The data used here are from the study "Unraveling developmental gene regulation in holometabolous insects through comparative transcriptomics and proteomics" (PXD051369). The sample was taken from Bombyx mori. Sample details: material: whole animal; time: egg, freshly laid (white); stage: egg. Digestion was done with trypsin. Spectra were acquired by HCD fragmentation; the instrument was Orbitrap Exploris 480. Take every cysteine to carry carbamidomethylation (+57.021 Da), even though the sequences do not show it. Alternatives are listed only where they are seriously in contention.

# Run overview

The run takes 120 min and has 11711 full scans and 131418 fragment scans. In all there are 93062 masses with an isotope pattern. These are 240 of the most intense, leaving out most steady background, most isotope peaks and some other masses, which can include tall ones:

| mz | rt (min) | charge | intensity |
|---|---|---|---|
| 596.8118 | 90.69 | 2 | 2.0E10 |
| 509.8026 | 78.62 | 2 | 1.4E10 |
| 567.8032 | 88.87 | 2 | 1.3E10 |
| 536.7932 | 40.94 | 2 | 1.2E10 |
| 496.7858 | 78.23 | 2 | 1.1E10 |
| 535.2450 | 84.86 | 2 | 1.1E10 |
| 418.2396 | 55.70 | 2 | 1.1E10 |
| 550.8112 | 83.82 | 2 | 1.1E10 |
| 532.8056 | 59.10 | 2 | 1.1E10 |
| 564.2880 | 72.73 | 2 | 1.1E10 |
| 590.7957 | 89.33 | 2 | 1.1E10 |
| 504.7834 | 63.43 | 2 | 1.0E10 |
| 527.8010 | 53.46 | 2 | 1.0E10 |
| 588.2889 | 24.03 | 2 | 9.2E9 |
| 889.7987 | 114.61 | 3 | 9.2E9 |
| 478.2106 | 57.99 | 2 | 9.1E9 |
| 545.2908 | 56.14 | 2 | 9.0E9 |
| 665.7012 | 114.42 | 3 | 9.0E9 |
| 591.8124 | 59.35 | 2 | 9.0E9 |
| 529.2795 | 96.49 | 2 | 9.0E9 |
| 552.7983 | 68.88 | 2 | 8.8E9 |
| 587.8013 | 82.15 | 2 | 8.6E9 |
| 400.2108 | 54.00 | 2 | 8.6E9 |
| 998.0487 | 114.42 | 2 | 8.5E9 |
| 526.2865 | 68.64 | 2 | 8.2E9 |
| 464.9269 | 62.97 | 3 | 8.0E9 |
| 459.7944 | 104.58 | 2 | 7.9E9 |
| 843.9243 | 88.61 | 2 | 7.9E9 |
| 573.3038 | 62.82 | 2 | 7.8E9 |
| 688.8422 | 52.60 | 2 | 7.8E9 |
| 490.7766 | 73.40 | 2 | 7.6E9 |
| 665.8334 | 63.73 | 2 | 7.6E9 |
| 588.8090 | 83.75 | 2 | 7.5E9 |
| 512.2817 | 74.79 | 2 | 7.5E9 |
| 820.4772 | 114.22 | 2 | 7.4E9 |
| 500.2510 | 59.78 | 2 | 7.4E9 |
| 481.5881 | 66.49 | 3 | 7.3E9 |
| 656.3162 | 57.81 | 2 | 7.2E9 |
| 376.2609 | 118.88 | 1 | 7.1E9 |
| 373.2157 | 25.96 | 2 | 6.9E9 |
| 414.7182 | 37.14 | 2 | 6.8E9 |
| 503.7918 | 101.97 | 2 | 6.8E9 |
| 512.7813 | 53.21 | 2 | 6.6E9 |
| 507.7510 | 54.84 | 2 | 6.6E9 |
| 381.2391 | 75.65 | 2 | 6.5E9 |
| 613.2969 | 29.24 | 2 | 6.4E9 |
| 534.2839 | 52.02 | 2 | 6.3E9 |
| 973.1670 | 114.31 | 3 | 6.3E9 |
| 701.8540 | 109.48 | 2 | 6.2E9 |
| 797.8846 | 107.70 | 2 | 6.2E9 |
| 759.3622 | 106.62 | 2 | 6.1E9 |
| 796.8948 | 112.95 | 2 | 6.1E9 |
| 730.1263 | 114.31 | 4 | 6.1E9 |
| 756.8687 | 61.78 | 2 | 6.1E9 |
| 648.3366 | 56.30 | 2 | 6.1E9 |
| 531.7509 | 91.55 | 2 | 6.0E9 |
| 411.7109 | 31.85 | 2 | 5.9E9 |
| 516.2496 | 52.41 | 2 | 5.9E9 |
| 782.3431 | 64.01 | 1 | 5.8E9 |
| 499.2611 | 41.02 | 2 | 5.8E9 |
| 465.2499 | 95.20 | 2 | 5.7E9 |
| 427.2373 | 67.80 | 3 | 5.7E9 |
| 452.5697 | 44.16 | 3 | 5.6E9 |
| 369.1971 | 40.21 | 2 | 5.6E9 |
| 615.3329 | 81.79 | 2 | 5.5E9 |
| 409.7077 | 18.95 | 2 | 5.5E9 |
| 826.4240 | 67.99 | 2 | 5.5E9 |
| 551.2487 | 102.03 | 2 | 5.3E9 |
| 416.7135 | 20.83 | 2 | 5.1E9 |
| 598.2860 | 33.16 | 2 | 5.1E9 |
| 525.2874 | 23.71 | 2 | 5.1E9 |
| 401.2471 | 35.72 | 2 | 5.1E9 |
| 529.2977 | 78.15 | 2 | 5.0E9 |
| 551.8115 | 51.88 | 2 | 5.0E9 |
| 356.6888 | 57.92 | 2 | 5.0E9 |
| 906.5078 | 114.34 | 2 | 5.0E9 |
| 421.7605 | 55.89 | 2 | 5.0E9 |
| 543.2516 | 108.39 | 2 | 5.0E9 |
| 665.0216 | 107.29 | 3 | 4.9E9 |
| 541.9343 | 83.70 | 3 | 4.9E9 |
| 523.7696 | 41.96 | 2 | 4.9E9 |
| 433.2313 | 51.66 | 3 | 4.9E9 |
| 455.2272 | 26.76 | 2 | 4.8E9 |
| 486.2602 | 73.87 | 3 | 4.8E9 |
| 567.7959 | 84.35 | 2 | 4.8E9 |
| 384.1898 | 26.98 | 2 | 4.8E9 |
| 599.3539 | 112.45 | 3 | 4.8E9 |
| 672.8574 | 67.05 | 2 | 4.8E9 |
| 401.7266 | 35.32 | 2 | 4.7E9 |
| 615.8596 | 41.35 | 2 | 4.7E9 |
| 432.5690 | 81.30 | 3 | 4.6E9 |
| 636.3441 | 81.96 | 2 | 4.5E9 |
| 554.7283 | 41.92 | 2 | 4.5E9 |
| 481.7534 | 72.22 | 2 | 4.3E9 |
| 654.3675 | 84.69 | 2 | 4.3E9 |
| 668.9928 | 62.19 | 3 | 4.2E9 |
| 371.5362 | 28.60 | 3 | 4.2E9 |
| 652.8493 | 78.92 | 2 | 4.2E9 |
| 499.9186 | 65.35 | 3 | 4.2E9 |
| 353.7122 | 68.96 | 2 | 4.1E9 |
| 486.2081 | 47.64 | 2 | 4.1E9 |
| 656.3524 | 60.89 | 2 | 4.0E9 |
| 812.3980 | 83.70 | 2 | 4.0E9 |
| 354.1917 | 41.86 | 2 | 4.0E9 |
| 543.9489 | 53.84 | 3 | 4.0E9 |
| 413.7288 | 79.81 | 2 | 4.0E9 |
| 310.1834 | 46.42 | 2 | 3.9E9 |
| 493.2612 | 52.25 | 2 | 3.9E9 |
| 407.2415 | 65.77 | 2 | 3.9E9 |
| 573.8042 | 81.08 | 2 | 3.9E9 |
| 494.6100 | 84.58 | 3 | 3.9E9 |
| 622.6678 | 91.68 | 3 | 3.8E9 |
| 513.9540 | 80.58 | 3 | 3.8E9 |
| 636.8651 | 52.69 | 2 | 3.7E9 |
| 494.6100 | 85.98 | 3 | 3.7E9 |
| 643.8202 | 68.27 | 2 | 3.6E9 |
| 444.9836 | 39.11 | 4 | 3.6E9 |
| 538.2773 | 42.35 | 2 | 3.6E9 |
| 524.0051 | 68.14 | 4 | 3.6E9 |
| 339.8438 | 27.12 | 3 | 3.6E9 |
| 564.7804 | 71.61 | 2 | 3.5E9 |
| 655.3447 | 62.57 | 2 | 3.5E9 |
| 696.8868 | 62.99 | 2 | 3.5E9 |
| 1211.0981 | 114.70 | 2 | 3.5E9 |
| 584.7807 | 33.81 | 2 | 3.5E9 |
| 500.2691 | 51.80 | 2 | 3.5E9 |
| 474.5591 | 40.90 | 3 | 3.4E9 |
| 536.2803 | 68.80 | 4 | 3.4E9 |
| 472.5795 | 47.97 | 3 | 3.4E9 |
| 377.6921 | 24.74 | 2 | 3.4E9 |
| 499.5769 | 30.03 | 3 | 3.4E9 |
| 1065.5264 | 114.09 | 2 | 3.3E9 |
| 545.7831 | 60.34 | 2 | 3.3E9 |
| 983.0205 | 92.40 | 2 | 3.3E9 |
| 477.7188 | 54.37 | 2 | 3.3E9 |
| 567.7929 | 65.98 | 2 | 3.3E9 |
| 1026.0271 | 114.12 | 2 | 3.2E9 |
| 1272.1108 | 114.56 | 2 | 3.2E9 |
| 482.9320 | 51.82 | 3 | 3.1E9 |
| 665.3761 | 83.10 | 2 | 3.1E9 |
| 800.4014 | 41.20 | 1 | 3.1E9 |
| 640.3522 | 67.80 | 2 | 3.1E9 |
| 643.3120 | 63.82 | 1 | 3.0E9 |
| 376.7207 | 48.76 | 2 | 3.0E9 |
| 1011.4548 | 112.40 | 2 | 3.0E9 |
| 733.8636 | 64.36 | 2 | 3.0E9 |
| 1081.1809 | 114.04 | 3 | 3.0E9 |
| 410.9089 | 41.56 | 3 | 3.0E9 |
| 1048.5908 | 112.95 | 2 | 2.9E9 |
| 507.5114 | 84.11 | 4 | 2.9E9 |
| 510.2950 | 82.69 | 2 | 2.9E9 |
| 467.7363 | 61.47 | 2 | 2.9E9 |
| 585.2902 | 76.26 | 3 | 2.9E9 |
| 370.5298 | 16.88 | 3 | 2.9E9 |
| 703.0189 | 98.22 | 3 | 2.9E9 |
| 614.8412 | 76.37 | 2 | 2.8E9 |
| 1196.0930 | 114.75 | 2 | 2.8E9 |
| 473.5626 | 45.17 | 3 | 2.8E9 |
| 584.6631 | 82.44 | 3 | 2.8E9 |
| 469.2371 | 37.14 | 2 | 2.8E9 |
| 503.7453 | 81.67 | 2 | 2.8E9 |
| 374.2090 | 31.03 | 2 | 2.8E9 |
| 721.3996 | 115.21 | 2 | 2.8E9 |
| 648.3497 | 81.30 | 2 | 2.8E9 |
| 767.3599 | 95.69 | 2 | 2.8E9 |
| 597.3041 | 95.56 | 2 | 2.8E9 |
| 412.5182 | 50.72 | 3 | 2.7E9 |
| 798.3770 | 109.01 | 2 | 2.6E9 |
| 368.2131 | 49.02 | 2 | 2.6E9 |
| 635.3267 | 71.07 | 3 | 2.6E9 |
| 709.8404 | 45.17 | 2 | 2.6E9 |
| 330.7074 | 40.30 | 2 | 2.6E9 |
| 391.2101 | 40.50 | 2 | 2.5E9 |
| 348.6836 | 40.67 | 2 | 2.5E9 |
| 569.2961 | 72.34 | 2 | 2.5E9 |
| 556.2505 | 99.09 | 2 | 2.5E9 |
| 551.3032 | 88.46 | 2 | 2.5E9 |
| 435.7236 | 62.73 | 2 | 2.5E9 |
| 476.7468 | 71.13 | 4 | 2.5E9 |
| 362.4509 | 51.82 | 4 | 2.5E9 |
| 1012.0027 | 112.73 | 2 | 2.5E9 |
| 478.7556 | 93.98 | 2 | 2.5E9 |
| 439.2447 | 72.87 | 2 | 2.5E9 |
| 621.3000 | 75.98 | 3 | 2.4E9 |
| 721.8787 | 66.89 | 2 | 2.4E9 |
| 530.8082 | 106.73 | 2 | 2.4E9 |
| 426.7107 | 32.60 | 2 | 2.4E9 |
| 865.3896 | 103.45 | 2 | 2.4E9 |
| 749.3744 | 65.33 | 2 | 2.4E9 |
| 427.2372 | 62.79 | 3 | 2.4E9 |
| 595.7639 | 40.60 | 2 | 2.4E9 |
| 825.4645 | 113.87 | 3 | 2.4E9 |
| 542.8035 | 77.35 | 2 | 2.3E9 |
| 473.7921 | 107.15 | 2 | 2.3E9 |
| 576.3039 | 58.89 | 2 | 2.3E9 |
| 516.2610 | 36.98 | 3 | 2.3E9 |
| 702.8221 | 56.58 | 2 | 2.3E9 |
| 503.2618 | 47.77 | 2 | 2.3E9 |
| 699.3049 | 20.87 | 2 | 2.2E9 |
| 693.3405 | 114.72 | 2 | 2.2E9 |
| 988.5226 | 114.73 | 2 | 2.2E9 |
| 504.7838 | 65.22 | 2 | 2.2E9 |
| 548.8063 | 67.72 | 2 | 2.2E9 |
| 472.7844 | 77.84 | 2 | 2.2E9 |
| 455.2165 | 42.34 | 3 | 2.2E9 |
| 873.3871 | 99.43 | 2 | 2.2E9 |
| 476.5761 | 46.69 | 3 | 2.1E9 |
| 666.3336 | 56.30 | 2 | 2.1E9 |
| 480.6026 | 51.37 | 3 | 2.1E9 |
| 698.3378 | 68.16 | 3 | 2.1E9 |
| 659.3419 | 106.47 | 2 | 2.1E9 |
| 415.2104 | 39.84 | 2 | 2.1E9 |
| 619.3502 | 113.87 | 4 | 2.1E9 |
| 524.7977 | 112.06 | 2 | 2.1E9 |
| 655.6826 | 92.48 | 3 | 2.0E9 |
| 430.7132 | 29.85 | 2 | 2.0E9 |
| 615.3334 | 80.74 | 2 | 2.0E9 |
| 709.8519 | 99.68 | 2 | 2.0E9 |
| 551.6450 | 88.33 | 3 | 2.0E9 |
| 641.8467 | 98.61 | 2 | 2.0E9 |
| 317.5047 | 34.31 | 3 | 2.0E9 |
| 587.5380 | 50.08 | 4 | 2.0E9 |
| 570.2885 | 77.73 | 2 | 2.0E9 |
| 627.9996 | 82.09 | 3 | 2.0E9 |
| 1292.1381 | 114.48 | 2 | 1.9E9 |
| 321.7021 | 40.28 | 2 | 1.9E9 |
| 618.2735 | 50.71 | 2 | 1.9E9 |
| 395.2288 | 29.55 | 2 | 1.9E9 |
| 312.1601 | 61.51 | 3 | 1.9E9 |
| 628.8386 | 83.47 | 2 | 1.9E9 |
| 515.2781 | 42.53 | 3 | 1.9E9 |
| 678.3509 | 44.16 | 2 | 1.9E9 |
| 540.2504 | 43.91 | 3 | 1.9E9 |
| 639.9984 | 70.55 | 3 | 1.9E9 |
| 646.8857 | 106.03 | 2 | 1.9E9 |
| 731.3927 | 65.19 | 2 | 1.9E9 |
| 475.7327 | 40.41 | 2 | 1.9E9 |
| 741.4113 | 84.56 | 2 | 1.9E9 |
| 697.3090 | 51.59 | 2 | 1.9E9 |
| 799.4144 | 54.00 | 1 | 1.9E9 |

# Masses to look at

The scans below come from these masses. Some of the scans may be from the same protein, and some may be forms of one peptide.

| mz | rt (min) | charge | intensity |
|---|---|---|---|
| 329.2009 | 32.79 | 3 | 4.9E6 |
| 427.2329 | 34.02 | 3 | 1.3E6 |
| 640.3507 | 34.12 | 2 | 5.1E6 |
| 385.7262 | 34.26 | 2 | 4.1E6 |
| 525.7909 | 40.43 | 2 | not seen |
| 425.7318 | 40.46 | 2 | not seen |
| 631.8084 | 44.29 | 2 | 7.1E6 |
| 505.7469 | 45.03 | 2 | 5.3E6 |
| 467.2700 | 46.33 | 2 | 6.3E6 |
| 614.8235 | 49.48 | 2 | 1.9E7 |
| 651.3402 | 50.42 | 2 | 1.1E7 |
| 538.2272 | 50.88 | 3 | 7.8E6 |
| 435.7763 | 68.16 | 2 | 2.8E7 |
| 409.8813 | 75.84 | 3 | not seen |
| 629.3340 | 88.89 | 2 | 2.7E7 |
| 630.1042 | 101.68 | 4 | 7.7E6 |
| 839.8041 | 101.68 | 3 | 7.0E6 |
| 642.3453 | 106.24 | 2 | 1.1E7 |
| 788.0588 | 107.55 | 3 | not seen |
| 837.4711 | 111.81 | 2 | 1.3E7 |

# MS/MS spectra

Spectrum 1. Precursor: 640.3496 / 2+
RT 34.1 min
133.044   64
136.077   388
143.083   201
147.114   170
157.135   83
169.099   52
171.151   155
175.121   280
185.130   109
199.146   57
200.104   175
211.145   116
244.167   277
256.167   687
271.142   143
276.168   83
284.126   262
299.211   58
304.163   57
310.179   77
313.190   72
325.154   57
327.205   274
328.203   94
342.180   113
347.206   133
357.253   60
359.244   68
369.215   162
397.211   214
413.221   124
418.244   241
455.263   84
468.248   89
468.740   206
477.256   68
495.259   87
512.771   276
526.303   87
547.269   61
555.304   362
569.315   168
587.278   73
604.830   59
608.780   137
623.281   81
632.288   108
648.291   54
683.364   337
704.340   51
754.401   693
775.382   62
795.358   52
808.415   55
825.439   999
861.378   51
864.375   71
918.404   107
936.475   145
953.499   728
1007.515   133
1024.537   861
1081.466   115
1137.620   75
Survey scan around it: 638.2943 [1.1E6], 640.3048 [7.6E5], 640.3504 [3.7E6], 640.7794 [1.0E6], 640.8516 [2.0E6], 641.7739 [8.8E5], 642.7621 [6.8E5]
Peptide call: AAIAQAAQHAATR
Probability: 99%
Matched peaks: {"y1 +R": 175.121, "y2 +T": 276.168, "y3 +A": 347.206, "y4 +A": 418.244, "y5 +H": 555.304, "y6 +Q": 683.364, "y7 +A": 754.401, "y8 +A": 825.439, "y8^2": 413.221, "y9 +Q": 953.499, "y9^2": 477.256, "y10 +A": 1024.537, "y10^2": 512.771, "y11 +I": 1137.620, "y11^2": 569.315, "y12^2 +A": 604.830, "b2 +AA": 143.083, "b3 +I": 256.167, "b4 +A": 327.205, "b5 +Q": 455.263, "b6 +A": 526.303, "y8-NH3": 808.415, "y9-NH3": 936.475, "y9-H2O^2": 468.248, "y9-NH3^2": 468.740, "y10-NH3": 1007.515, "a4": 299.211, "internal-AI-CO": 157.135, "internal-AI": 185.130, "internal-AQ": 200.104, "internal-AQA": 271.142, "internal-IAQ": 313.190, "internal-AQAA": 342.180}

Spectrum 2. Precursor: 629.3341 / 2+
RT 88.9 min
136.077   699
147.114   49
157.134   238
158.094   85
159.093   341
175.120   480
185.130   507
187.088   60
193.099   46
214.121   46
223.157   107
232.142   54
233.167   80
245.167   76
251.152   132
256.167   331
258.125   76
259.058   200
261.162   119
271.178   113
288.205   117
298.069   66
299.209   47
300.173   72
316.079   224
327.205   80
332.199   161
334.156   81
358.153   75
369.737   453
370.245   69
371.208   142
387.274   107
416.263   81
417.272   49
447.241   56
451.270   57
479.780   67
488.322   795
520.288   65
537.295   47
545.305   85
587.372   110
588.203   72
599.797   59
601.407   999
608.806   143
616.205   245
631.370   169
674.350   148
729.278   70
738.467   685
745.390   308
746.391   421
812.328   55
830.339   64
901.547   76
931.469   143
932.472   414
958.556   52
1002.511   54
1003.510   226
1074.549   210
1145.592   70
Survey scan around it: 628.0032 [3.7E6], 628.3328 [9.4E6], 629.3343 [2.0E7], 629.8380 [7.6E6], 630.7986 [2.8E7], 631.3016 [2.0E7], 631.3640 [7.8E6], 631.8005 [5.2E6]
Peptide call: LAAAWAEEALGR
Probability: 99%
Matched peaks: {"y1 +R": 175.120, "y2 +G": 232.142, "y4 +AL": 416.263, "y5 +E": 545.305, "y6 +E": 674.350, "y7 +A": 745.390, "y8 +W": 931.469, "y9 +A": 1002.511, "b2 +LA": 185.130, "b3 +A": 256.167, "b4 +A": 327.205, "y1-NH3": 158.094, "a2": 157.134, "a4": 299.209, "internal-AAA": 214.121, "W immonium": 159.093}

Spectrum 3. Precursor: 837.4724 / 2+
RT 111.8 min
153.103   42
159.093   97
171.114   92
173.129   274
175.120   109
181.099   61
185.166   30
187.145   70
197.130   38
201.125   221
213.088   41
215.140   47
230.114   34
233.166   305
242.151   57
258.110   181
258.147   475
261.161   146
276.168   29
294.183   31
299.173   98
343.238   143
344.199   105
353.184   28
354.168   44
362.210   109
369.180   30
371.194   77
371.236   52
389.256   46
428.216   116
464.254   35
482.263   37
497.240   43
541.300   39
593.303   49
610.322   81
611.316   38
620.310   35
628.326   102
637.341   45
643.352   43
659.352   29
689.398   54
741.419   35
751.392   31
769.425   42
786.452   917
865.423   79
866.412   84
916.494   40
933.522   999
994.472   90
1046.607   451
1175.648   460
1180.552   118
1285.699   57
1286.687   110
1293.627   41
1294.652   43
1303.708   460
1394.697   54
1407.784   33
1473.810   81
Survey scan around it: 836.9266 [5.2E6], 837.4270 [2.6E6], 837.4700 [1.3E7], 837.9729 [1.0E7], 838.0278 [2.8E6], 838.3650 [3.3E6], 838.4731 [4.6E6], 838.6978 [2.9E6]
Peptide call: SIGIQEIFPSNVLTR
Probability: 99%
Matched peaks: {"y1 +R": 175.120, "y2 +T": 276.168, "y3 +L": 389.256, "y6 +SNV": 689.398, "y7 +P": 786.452, "y8 +F": 933.522, "y9 +I": 1046.607, "y10 +E": 1175.648, "y11 +Q": 1303.708, "y13 +GI": 1473.810, "b2 +SI": 201.125, "b3 +G": 258.147, "b7": 741.419, "y7-NH3": 769.425, "y8-NH3": 916.494, "y11-NH3": 1286.687, "y11-H2O^2": 643.352, "b5-NH3": 482.263, "b6-H2O": 610.322, "a2": 173.129, "internal-IG": 171.114, "internal-LT-CO": 187.145, "internal-LT-H2O": 197.130, "internal-LT": 215.140, "internal-QE-CO": 230.114, "internal-IF-CO": 233.166, "internal-IQ": 242.151, "internal-QE": 258.110, "internal-IF": 261.161, "internal-GIQ": 299.173, "internal-IQE-H2O": 353.184, "internal-IQE": 371.194, "internal-GIQE": 428.216}

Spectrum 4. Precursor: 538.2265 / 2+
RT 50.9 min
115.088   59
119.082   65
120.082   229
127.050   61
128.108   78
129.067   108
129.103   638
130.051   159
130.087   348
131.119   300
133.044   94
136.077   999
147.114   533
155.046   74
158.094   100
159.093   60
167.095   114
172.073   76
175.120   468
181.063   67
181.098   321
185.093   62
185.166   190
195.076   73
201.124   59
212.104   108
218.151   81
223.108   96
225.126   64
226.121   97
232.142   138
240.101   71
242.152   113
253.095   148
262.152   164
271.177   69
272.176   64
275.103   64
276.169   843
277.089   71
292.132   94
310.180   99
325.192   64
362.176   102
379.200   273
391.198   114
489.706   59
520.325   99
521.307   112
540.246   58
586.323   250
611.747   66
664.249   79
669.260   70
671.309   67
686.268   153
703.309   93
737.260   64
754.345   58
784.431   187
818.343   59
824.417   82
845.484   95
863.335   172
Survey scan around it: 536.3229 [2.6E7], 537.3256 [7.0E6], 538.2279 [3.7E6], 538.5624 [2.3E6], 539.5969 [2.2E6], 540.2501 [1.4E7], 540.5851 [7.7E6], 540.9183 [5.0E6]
Peptide call: unidentified

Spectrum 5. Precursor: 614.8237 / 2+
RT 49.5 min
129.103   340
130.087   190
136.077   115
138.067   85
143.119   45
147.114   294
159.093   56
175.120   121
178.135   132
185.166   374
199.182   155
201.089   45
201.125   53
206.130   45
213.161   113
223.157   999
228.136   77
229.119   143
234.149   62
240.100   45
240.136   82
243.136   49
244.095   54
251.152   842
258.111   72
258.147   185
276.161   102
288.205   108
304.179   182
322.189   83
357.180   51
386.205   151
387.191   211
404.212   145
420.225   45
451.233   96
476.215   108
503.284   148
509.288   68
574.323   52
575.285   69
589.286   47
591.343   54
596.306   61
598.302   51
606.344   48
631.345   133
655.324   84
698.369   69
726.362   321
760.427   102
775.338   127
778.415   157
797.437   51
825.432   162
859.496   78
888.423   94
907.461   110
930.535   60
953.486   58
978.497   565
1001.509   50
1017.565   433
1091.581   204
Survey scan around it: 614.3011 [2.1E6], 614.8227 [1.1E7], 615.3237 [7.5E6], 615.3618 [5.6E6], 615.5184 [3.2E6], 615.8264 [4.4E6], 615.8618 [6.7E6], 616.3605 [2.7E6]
Peptide call: HLAEFGAVQEK
Probability: 99%
Matched peaks: {"y1 +K": 147.114, "y3 +QE": 404.212, "y4 +V": 503.284, "y5 +A": 574.323, "y6 +G": 631.345, "y7 +F": 778.415, "y8 +E": 907.461, "y9 +A": 978.497, "y10 +L": 1091.581, "b2 +HL": 251.152, "b3 +A": 322.189, "b4 +E": 451.233, "b5 +F": 598.302, "b6 +G": 655.324, "b7 +A": 726.362, "b8 +V": 825.432, "b9 +Q": 953.486, "y1-H2O": 129.103, "y1-NH3": 130.087, "y2-H2O": 258.147, "y3-H2O": 386.205, "y3-NH3": 387.191, "b3-H2O": 304.179, "a2": 223.157, "a7": 698.369, "a8": 797.437, "internal-AE": 201.089, "internal-VQ": 228.136, "internal-QE-H2O": 240.100, "internal-QE": 258.111, "internal-VQE": 357.180}
Looks chimeric with: LVSAVNEIEKK, charge 2, m/z 615.36; its peaks: b2 213.161, y6 760.427, y7 859.496, y8 930.535, y9 1017.565

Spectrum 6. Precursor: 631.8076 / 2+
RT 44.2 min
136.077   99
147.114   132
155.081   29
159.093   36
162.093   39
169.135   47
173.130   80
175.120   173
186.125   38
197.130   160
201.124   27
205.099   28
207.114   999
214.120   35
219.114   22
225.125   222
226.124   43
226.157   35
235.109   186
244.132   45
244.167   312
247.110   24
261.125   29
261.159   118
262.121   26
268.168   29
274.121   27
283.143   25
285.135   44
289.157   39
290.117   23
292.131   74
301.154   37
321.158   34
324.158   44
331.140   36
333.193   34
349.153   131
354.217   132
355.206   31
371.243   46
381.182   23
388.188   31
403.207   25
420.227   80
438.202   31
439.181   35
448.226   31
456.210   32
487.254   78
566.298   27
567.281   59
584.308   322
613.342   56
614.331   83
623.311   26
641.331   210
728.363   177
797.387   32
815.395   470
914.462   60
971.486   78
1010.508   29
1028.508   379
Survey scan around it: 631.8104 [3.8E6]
Peptide call: SFGGVSSGPPENK
Probability: 99%
Matched peaks: {"y1 +K": 147.114, "y2 +N": 261.159, "y4 +PE": 487.254, "y5 +P": 584.308, "y6 +G": 641.331, "y7 +S": 728.363, "y8 +S": 815.395, "y9 +V": 914.462, "y10 +G": 971.486, "y11 +G": 1028.508, "b2 +SF": 235.109, "b3 +G": 292.131, "b4 +G": 349.153, "b5 +V": 448.226, "y2-NH3": 244.132, "y5-H2O": 566.298, "y5-NH3": 567.281, "y8-H2O": 797.387, "b3-H2O": 274.121, "b4-H2O": 331.140, "a2": 207.114, "a4": 321.158, "a5": 420.227, "internal-GP": 155.081, "internal-FG": 205.099, "internal-GGV": 214.120, "internal-FGG": 262.121, "internal-GGVS": 301.154, "internal-PPE": 324.158, "internal-GPPE": 381.182, "internal-PPEN": 438.202}

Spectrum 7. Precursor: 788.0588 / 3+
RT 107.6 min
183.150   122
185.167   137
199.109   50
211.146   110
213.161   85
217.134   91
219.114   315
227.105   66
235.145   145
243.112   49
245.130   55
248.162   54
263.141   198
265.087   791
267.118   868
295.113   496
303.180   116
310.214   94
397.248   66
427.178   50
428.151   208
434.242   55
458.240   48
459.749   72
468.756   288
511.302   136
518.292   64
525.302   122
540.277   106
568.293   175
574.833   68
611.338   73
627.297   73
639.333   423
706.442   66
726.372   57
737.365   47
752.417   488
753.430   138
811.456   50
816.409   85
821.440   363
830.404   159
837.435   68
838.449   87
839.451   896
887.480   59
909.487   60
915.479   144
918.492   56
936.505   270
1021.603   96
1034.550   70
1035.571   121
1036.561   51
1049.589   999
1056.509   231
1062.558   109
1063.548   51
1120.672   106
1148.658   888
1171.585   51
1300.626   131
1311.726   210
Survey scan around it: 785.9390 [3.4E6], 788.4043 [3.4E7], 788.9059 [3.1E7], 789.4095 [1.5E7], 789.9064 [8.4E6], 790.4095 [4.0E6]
Peptide call: GRFEPTQVFPFPEPLSDDQR
Probability: 90%
Matched peaks: {"y2 +QR": 303.180, "y4^2 +DD": 267.118, "y7 +PLS": 830.404, "y9 +PE": 1056.509, "y11 +PF": 1300.626, "b7": 816.409, "b8 +V": 915.479, "b8^2": 458.240, "b9 +F": 1062.558, "a8": 887.480, "a9": 1034.550}

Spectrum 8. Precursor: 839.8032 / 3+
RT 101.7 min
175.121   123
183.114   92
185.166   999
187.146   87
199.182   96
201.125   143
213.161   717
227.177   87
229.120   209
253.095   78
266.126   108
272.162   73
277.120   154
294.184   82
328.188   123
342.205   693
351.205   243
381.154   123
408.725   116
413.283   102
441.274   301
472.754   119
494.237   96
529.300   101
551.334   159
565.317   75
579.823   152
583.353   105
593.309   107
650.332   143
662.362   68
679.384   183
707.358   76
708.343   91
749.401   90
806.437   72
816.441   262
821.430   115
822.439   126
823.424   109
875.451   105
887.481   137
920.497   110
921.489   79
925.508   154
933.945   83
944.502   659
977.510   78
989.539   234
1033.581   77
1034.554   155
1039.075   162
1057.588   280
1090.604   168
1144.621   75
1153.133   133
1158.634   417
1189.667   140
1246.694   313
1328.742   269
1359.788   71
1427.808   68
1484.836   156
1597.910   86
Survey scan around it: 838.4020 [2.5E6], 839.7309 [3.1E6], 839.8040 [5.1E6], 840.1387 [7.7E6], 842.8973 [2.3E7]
Peptide call: LVEVVGAHDLGVGITLGAHQSIGFK
Probability: 99%
Matched peaks: {"y2 +FK": 294.184, "y3 +G": 351.205, "y6 +QSI": 679.384, "y7 +H": 816.441, "y7^2": 408.725, "y8 +A": 887.481, "y9 +G": 944.502, "y9^2": 472.754, "y10 +L": 1057.588, "y10^2": 529.300, "y11 +T": 1158.634, "y11^2": 579.823, "y13 +GI": 1328.742, "y14 +V": 1427.808, "y15 +G": 1484.836, "y16 +L": 1597.910, "y18^2 +HD": 925.508, "y20^2 +GA": 989.539, "y21^2 +V": 1039.075, "y23^2 +EV": 1153.133, "b2 +LV": 213.161, "b3 +E": 342.205, "b4 +V": 441.274, "b9": 920.497, "b10 +L": 1033.581, "b11 +G": 1090.604, "b12 +V": 1189.667, "b13 +G": 1246.694, "y6-NH3": 662.362, "y23-NH3^2": 1144.621, "a2": 185.166, "internal-SI-H2O": 183.114, "internal-SI": 201.125, "internal-VE": 229.120, "internal-HD": 253.095, "internal-HQ": 266.126, "internal-GIT": 272.162, "internal-VEV": 328.188, "internal-GAHD": 381.154}

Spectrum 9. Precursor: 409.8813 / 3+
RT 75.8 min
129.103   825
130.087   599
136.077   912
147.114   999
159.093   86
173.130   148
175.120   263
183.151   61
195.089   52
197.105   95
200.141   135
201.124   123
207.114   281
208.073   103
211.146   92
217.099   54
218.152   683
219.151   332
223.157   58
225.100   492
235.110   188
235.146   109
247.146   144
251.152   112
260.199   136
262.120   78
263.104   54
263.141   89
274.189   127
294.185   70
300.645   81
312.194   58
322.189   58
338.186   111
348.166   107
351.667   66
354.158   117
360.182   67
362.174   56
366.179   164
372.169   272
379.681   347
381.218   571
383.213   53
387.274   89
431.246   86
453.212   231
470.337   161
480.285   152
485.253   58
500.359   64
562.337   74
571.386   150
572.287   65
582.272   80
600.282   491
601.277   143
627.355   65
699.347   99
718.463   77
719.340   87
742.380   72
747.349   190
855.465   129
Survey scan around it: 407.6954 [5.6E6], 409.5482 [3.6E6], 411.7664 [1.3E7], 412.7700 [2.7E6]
Peptide call: FSHLDFVYAK isolated at M+1
Probability: 99%
Matched peaks: {"y1 +K": 147.114, "y2 +A": 218.152, "y3 +Y": 381.218, "y4 +V": 480.285, "y5 +F": 627.355, "y6 +D": 742.380, "y7 +L": 855.465, "b2 +FS": 235.110, "b3 +H": 372.169, "b4 +L": 485.253, "b5 +D": 600.282, "b5^2": 300.645, "b6 +F": 747.349, "y1-H2O": 129.103, "y1-NH3": 130.087, "y2-H2O": 200.141, "y2-NH3": 201.124, "b2-H2O": 217.099, "b3-H2O": 354.158, "b5-H2O": 582.272, "a2": 207.114, "a5": 572.287, "internal-SH-CO": 197.105, "internal-FV-CO": 219.151, "internal-HL-CO": 223.157, "internal-SH": 225.100, "internal-VY-CO": 235.146, "internal-FV": 247.146, "internal-HL": 251.152, "internal-DF": 263.104, "internal-VY": 263.141, "internal-SHL": 338.186, "internal-DFV": 362.174, "internal-HLD": 366.179, "internal-SHLD": 453.212, "Y immonium": 136.077}

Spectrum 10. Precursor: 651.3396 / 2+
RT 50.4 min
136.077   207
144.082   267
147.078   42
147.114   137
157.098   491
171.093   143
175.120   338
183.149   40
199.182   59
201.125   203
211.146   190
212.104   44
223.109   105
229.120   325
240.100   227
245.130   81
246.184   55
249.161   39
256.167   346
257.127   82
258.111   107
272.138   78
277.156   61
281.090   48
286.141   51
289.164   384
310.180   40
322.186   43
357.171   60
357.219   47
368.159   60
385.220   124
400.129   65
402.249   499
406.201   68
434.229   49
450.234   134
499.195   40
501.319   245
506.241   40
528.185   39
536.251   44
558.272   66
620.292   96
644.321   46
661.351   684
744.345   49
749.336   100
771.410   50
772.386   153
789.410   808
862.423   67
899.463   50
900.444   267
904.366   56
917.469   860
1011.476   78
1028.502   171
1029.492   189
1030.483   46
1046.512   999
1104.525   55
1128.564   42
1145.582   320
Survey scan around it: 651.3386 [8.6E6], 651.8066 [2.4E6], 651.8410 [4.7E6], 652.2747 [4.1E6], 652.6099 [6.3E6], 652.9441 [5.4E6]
Peptide call: GVVEQQCVLNR
Probability: 99%
Matched peaks: {"y1 +R": 175.120, "y2 +N": 289.164, "y3 +L": 402.249, "y4 +V": 501.319, "y5 +C": 661.351, "y6 +Q": 789.410, "y7 +Q": 917.469, "y8 +E": 1046.512, "y9 +V": 1145.582, "b2 +GV": 157.098, "b3 +V": 256.167, "y2-NH3": 272.138, "y3-NH3": 385.220, "y5-NH3": 644.321, "y6-NH3": 772.386, "y7-NH3": 900.444, "y8-H2O": 1028.502, "y8-NH3": 1029.492, "y9-NH3": 1128.564, "internal-VE-CO": 201.125, "internal-VE": 229.120, "internal-EQ-H2O": 240.100, "internal-QQ": 257.127, "internal-EQ": 258.111}

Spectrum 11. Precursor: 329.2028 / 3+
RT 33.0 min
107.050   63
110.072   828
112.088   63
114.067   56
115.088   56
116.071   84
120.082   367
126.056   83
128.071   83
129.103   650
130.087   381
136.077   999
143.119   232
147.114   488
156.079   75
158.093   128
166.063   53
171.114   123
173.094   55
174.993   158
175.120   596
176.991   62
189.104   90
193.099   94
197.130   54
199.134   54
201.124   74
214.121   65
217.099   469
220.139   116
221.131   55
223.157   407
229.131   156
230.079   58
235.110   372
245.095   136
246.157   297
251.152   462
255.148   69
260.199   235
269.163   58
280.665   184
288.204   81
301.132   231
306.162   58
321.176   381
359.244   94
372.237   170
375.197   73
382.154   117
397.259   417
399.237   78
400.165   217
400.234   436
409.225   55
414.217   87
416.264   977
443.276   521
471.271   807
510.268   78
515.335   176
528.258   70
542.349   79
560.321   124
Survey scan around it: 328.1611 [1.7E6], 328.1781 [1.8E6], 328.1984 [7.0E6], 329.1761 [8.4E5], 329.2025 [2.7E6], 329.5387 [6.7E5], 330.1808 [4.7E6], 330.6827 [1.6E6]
Peptide call: RATAAVGLAR
Probability: 99%
Matched peaks: {"y1 +R": 175.120, "y2 +A": 246.157, "y3 +L": 359.244, "y4 +G": 416.264, "y5 +V": 515.335, "b4": 400.234, "b5 +A": 471.271, "y1-NH3": 158.093, "y2-NH3": 229.131, "y4-NH3": 399.237, "a4": 372.237, "a5": 443.276, "R-NH3 immonium": 112.088}

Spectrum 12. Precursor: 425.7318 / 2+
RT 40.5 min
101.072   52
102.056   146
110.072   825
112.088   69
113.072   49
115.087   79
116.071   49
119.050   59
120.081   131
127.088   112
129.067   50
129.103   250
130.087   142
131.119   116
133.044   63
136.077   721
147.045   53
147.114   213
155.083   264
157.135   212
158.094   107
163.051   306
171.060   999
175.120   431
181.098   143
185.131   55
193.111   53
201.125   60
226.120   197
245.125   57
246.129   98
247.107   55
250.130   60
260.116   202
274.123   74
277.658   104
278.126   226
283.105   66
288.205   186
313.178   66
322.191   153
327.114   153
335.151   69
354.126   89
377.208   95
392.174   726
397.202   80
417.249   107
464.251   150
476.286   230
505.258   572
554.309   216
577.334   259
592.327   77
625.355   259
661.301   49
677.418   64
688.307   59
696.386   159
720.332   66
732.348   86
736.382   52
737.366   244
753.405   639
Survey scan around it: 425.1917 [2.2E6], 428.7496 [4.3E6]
Peptide call: PGAAHELR
Probability: 99%
Matched peaks: {"y1 +R": 175.120, "y2 +L": 288.205, "y3 +E": 417.249, "y4 +H": 554.309, "y4^2": 277.658, "y5^2 +A": 313.178, "y6 +A": 696.386, "y7 +G": 753.405, "y7^2": 377.208, "b2 +PG": 155.083, "b3 +A": 226.120, "y1-NH3": 158.094, "y7-NH3": 736.382, "a2": 127.088, "E immonium": 102.056, "H immonium": 110.072, "R-NH3 immonium": 112.088}

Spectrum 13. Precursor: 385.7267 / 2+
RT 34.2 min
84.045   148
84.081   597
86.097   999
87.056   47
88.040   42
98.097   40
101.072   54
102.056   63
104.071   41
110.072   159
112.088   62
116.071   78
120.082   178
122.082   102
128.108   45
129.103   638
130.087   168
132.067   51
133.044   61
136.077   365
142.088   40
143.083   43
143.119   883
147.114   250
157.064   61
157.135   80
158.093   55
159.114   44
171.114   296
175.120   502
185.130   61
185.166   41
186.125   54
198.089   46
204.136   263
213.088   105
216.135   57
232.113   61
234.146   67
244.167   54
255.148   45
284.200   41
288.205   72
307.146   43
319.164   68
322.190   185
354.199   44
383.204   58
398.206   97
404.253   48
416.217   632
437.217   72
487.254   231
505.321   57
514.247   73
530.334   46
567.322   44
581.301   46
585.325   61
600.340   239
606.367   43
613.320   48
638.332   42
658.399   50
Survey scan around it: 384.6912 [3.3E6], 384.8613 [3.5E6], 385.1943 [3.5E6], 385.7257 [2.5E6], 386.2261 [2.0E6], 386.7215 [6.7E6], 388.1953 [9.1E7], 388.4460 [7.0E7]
Peptide call: AVLAPDGK
Probability: 99%
Matched peaks: {"y1 +K": 147.114, "y2 +G": 204.136, "y3 +D": 319.164, "y4 +P": 416.217, "y5 +A": 487.254, "y6 +L": 600.340, "b2 +AV": 171.114, "b3 +L": 284.200, "b6 +APD": 567.322, "y1-H2O": 129.103, "y1-NH3": 130.087, "y2-H2O": 186.125, "y4-H2O": 398.206, "a2": 143.119, "internal-LA-CO": 157.135, "internal-LA": 185.130, "internal-PD": 213.088, "K-NH3 immonium": 84.081, "L/I immonium": 86.097, "D immonium": 88.040}

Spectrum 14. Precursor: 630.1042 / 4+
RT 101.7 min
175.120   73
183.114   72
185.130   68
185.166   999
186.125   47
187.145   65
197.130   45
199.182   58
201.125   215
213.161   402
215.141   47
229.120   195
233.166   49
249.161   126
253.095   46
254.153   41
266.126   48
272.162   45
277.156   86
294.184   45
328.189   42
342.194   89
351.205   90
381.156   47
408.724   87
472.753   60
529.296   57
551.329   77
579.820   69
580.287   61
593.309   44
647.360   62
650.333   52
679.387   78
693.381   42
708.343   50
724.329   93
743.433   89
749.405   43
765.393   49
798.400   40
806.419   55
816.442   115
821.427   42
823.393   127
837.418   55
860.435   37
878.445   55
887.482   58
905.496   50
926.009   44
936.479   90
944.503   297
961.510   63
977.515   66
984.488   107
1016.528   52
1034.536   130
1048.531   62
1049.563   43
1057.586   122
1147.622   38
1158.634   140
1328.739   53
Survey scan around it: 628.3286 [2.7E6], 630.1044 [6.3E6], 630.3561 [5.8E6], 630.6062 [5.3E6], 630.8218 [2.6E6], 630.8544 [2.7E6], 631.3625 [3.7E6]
Same neutral mass as scan 8, at another charge and at about the same time. Recurring here: scan 8's y8, y9, y9^2, y10, y10^2, y11, y11^2 and y13.
Peptide call: LVEVVGAHDLGVGITLGAHQSIGFK
Probability: 90%
Matched peaks: {"y2 +FK": 294.184, "y3 +G": 351.205, "y5 +SI": 551.329, "y6 +Q": 679.387, "y7 +H": 816.442, "y7^2": 408.724, "y8 +A": 887.482, "y9 +G": 944.503, "y9^2": 472.753, "y10 +L": 1057.586, "y10^2": 529.296, "y11 +T": 1158.634, "y11^2": 579.820, "y13 +GI": 1328.739, "b2 +LV": 213.161, "y2-NH3": 277.156, "a2": 185.166, "internal-SI-H2O": 183.114, "internal-IT-CO": 187.145, "internal-IT-H2O": 197.130, "internal-SI": 201.125, "internal-IT": 215.141, "internal-VE": 229.120, "internal-HD": 253.095, "internal-GIT-H2O": 254.153, "internal-HQ": 266.126, "internal-GIT": 272.162, "internal-VEV": 328.189, "internal-GAHD": 381.156}

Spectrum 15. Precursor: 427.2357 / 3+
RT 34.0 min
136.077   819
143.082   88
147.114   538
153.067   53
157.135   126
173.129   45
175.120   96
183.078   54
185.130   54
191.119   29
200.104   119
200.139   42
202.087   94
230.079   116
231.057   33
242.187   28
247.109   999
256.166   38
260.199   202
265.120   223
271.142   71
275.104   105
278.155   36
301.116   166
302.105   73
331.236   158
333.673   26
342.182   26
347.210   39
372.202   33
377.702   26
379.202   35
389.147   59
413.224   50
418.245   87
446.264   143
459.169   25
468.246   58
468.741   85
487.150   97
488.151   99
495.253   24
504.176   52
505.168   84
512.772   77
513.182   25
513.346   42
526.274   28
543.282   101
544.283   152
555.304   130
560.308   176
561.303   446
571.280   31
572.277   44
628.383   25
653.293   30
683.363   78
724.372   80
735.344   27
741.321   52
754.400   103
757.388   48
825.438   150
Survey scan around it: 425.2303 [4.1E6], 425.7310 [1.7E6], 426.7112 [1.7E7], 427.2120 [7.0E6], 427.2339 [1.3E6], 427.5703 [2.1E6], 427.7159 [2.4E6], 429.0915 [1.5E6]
The same neutral mass as scan 1, in a different charge state and at about the same time. Recurring here: that scan's y3, y4, y5, y6, y7, y8, y8^2 and y10^2.
Peptide call: AAIAQAAQHAATR
Probability: 99%
Matched peaks: {"y1 +R": 175.120, "y3 +AT": 347.210, "y4 +A": 418.245, "y5 +H": 555.304, "y5^2": 278.155, "y6 +Q": 683.363, "y6^2": 342.182, "y7 +A": 754.400, "y7^2": 377.702, "y8 +A": 825.438, "y8^2": 413.224, "y10^2 +AQ": 512.772, "b2 +AA": 143.082, "b3 +I": 256.166, "y6-NH3^2": 333.673, "y9-H2O^2": 468.246, "y9-NH3^2": 468.741, "y11-H2O^2": 560.308, "b12-H2O^2": 544.283, "internal-AQA": 271.142}

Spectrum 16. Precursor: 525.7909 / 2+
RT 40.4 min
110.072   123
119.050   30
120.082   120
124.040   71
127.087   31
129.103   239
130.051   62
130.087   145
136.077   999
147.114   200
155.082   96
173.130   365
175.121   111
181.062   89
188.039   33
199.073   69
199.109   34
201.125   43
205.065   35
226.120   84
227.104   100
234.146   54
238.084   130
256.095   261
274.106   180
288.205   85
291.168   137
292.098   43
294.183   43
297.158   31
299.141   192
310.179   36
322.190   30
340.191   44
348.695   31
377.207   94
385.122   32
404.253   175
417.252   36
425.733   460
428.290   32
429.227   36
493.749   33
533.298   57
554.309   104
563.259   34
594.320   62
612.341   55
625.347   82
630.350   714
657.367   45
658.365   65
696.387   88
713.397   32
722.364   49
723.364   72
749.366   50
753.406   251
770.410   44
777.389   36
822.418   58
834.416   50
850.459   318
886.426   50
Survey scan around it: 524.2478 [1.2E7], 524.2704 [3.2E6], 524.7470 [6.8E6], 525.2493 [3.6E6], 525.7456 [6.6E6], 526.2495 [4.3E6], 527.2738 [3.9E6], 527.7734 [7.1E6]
Against scan 12, this peptide measures about 200.12 Da heavier. The peaks in common include that scan's y1, y2, y3, y4, y6, y7 and y7^2.
Peptide call: SLPGAAHELR
Probability: 99%
Matched peaks: {"y1 +R": 175.121, "y2 +L": 288.205, "y3 +E": 417.252, "y4 +H": 554.309, "y5 +A": 625.347, "y6 +A": 696.387, "y6^2": 348.695, "y7 +G": 753.406, "y7^2": 377.207, "y8 +P": 850.459, "y8^2": 425.733, "b2 +SL": 201.125, "a2": 173.130, "internal-PGA": 226.120, "internal-PGAA": 297.158, "internal-PGAAHE": 563.259, "H immonium": 110.072}

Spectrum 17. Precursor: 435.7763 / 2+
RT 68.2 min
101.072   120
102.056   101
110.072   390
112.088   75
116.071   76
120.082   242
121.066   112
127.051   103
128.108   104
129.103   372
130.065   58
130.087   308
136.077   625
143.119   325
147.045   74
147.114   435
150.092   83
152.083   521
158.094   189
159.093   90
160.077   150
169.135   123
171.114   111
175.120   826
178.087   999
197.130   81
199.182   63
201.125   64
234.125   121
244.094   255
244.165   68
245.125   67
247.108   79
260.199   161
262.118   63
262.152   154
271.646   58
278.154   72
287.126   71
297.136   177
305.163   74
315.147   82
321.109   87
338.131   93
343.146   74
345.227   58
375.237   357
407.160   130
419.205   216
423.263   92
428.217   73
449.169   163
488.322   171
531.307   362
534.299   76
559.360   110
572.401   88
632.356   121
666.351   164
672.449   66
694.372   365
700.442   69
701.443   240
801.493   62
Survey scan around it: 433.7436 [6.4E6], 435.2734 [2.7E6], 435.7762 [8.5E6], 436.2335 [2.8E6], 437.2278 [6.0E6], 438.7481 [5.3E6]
Peptide call: AVEAVLLR
Probability: 75%
Could also be: something else (25%)
Matched peaks: {"y1 +R": 175.120, "y6": 700.442, "b2 +AV": 171.114, "y1-NH3": 158.094, "a2": 143.119, "E immonium": 102.056, "R-NH3 immonium": 112.088}

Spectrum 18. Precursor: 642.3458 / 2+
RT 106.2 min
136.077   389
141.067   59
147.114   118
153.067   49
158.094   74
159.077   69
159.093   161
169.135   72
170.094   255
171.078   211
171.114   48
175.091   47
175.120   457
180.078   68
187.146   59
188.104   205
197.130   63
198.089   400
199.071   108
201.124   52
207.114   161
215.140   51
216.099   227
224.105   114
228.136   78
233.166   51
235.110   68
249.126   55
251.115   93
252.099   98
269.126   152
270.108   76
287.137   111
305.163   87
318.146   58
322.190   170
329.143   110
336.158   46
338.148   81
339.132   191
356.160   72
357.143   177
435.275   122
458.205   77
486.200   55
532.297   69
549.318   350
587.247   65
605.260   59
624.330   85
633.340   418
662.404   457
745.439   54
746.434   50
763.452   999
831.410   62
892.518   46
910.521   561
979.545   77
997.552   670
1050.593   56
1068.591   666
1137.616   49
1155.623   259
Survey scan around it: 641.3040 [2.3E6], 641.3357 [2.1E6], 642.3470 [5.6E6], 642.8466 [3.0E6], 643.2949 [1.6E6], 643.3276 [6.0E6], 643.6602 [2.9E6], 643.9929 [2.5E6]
Peptide call: QSASFTLNLFR
Probability: 99%
Matched peaks: {"y1 +R": 175.120, "y2 +F": 322.190, "y3 +L": 435.275, "y4 +N": 549.318, "y5 +L": 662.404, "y6 +T": 763.452, "y7 +F": 910.521, "y8 +S": 997.552, "y9 +A": 1068.591, "y10 +S": 1155.623, "b2 +QS": 216.099, "b3 +A": 287.137, "y1-NH3": 158.094, "y2-NH3": 305.163, "y4-NH3": 532.297, "y6-H2O": 745.439, "y7-H2O": 892.518, "y8-H2O": 979.545, "y10-H2O": 1137.616, "b2-H2O": 198.089, "b2-NH3": 199.071, "b3-H2O": 269.126, "b3-NH3": 270.108, "b4-H2O": 356.160, "b4-NH3": 357.143, "b6-NH3": 605.260, "b8-H2O": 831.410, "a2": 188.104, "precursor-H2O^2": 633.340, "internal-SA-H2O": 141.067, "internal-SA": 159.077, "internal-TL-CO": 187.146, "internal-TL-H2O": 197.130, "internal-SF-CO": 207.114, "internal-TL": 215.140, "internal-LN": 228.136, "internal-SF": 235.110, "internal-FT": 249.126, "internal-SFT-H2O": 318.146, "internal-SFT": 336.158}

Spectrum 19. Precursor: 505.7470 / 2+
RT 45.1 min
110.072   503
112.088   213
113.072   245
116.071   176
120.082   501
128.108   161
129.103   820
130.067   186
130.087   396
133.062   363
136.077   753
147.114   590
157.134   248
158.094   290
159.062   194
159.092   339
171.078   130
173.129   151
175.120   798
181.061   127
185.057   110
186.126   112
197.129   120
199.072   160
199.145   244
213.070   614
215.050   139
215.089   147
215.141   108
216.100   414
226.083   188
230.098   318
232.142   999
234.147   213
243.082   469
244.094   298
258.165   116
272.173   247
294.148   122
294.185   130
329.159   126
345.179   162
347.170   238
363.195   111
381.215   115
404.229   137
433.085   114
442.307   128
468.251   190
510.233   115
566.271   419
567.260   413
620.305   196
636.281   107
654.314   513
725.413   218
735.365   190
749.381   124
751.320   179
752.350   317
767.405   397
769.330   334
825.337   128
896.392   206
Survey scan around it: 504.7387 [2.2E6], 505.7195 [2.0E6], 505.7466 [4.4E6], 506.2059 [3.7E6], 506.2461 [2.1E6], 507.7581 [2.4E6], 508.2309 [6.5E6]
Peptide call: NELGESSFK
Probability: 99%
Matched peaks: {"y1 +K": 147.114, "y2 +F": 294.185, "y3 +S": 381.215, "y4 +S": 468.251, "y6 +GE": 654.314, "y7 +L": 767.405, "b2 +NE": 244.094, "y1-H2O": 129.103, "y1-NH3": 130.087, "y7-H2O": 749.381, "b2-H2O": 226.083, "a2": 216.100, "F immonium": 120.082}

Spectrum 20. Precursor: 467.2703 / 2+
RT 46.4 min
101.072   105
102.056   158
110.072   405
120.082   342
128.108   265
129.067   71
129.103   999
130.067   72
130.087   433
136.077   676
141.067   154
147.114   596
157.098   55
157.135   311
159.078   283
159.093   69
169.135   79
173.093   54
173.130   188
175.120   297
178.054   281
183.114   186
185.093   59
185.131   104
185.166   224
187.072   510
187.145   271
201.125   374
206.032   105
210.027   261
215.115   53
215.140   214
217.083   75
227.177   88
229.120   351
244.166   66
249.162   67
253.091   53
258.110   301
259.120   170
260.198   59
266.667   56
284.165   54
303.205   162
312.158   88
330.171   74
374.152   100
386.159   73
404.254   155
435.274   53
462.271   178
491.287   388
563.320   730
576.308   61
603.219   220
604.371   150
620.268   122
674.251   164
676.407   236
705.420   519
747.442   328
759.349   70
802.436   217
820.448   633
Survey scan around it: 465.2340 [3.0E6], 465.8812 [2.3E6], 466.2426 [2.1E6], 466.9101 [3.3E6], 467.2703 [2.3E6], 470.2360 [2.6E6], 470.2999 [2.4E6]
Peptide call: IDTLSTGVK
Probability: 99%
Matched peaks: {"y1 +K": 147.114, "y3 +GV": 303.205, "y4 +T": 404.254, "y5 +S": 491.287, "y6 +L": 604.371, "y7 +T": 705.420, "y8 +D": 820.448, "b2 +ID": 229.120, "b3 +T": 330.171, "y1-H2O": 129.103, "y1-NH3": 130.087, "y8-H2O": 802.436, "b3-H2O": 312.158, "a2": 201.125}

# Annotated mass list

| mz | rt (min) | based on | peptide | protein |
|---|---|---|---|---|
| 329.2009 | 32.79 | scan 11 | RATAAVGLAR | Very long-chain specific acyl-CoA dehydrogenase, mitochondrial (A0A8R2LU12) |
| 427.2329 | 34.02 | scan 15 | AAIAQAAQHAATR | Very long-chain specific acyl-CoA dehydrogenase, mitochondrial (A0A8R2LU12) |
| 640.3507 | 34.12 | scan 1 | AAIAQAAQHAATR | Very long-chain specific acyl-CoA dehydrogenase, mitochondrial (A0A8R2LU12) |
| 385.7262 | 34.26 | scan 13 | AVLAPDGK | Very long-chain specific acyl-CoA dehydrogenase, mitochondrial (A0A8R2LU12) |
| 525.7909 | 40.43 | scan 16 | SLPGAAHELR | Very long-chain specific acyl-CoA dehydrogenase, mitochondrial (A0A8R2LU12) |
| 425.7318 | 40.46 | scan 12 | PGAAHELR | Very long-chain specific acyl-CoA dehydrogenase, mitochondrial (A0A8R2LU12) |
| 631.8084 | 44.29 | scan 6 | SFGGVSSGPPENK | Very long-chain specific acyl-CoA dehydrogenase, mitochondrial (A0A8R2LU12) |
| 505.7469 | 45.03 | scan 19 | NELGESSFK | Partial AB-hydrolase lipase domain-containing protein (A0A8R2M2D3) |
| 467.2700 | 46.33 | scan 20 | IDTLSTGVK | Partial AB-hydrolase lipase domain-containing protein (A0A8R2M2D3) |
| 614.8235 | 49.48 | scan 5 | HLAEFGAVQEK | Very long-chain specific acyl-CoA dehydrogenase, mitochondrial (A0A8R2LU12) |
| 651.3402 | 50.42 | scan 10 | GVVEQQCVLNR | Very long-chain specific acyl-CoA dehydrogenase, mitochondrial (A0A8R2LU12) |
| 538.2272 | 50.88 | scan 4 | unknown | - |
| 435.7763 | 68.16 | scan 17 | AVEAVLLR (uncertain) | Very long-chain specific acyl-CoA dehydrogenase, mitochondrial (A0A8R2LU12), if the peptide is right |
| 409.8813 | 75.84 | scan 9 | FSHLDFVYAK isolated at M+1 | Partial AB-hydrolase lipase domain-containing protein (A0A8R2M2D3) |
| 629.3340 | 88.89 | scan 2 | LAAAWAEEALGR | Very long-chain specific acyl-CoA dehydrogenase, mitochondrial (A0A8R2LU12) |
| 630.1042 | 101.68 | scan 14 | LVEVVGAHDLGVGITLGAHQSIGFK | Very long-chain specific acyl-CoA dehydrogenase, mitochondrial (A0A8R2LU12) |
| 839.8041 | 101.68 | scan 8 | LVEVVGAHDLGVGITLGAHQSIGFK | Very long-chain specific acyl-CoA dehydrogenase, mitochondrial (A0A8R2LU12) |
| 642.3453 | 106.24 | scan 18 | QSASFTLNLFR | Very long-chain specific acyl-CoA dehydrogenase, mitochondrial (A0A8R2LU12) |
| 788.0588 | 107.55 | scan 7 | GRFEPTQVFPFPEPLSDDQR | Very long-chain specific acyl-CoA dehydrogenase, mitochondrial (A0A8R2LU12) |
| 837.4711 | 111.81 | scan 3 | SIGIQEIFPSNVLTR | Partial AB-hydrolase lipase domain-containing protein (A0A8R2M2D3) |

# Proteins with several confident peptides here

- Scans 1, 2, 5, 6, 7, 8, 10, 11, 12, 13, 14, 15, 16 and 18: 12 peptides of Very long-chain specific acyl-CoA dehydrogenase, mitochondrial (A0A8R2LU12). These scans cover residues 43-73, 137-161, 205-212, 258-270, 325-337, 343-353, 479-488, 528-538 and 563-584 of its 625 residues. Scan 17 may belong here too.
- Scans 3, 9, 19 and 20: 4 peptides of Partial AB-hydrolase lipase domain-containing protein (A0A8R2M2D3). These scans cover residues 32-40, 55-63, 283-297 and 430-439 of its 457 residues.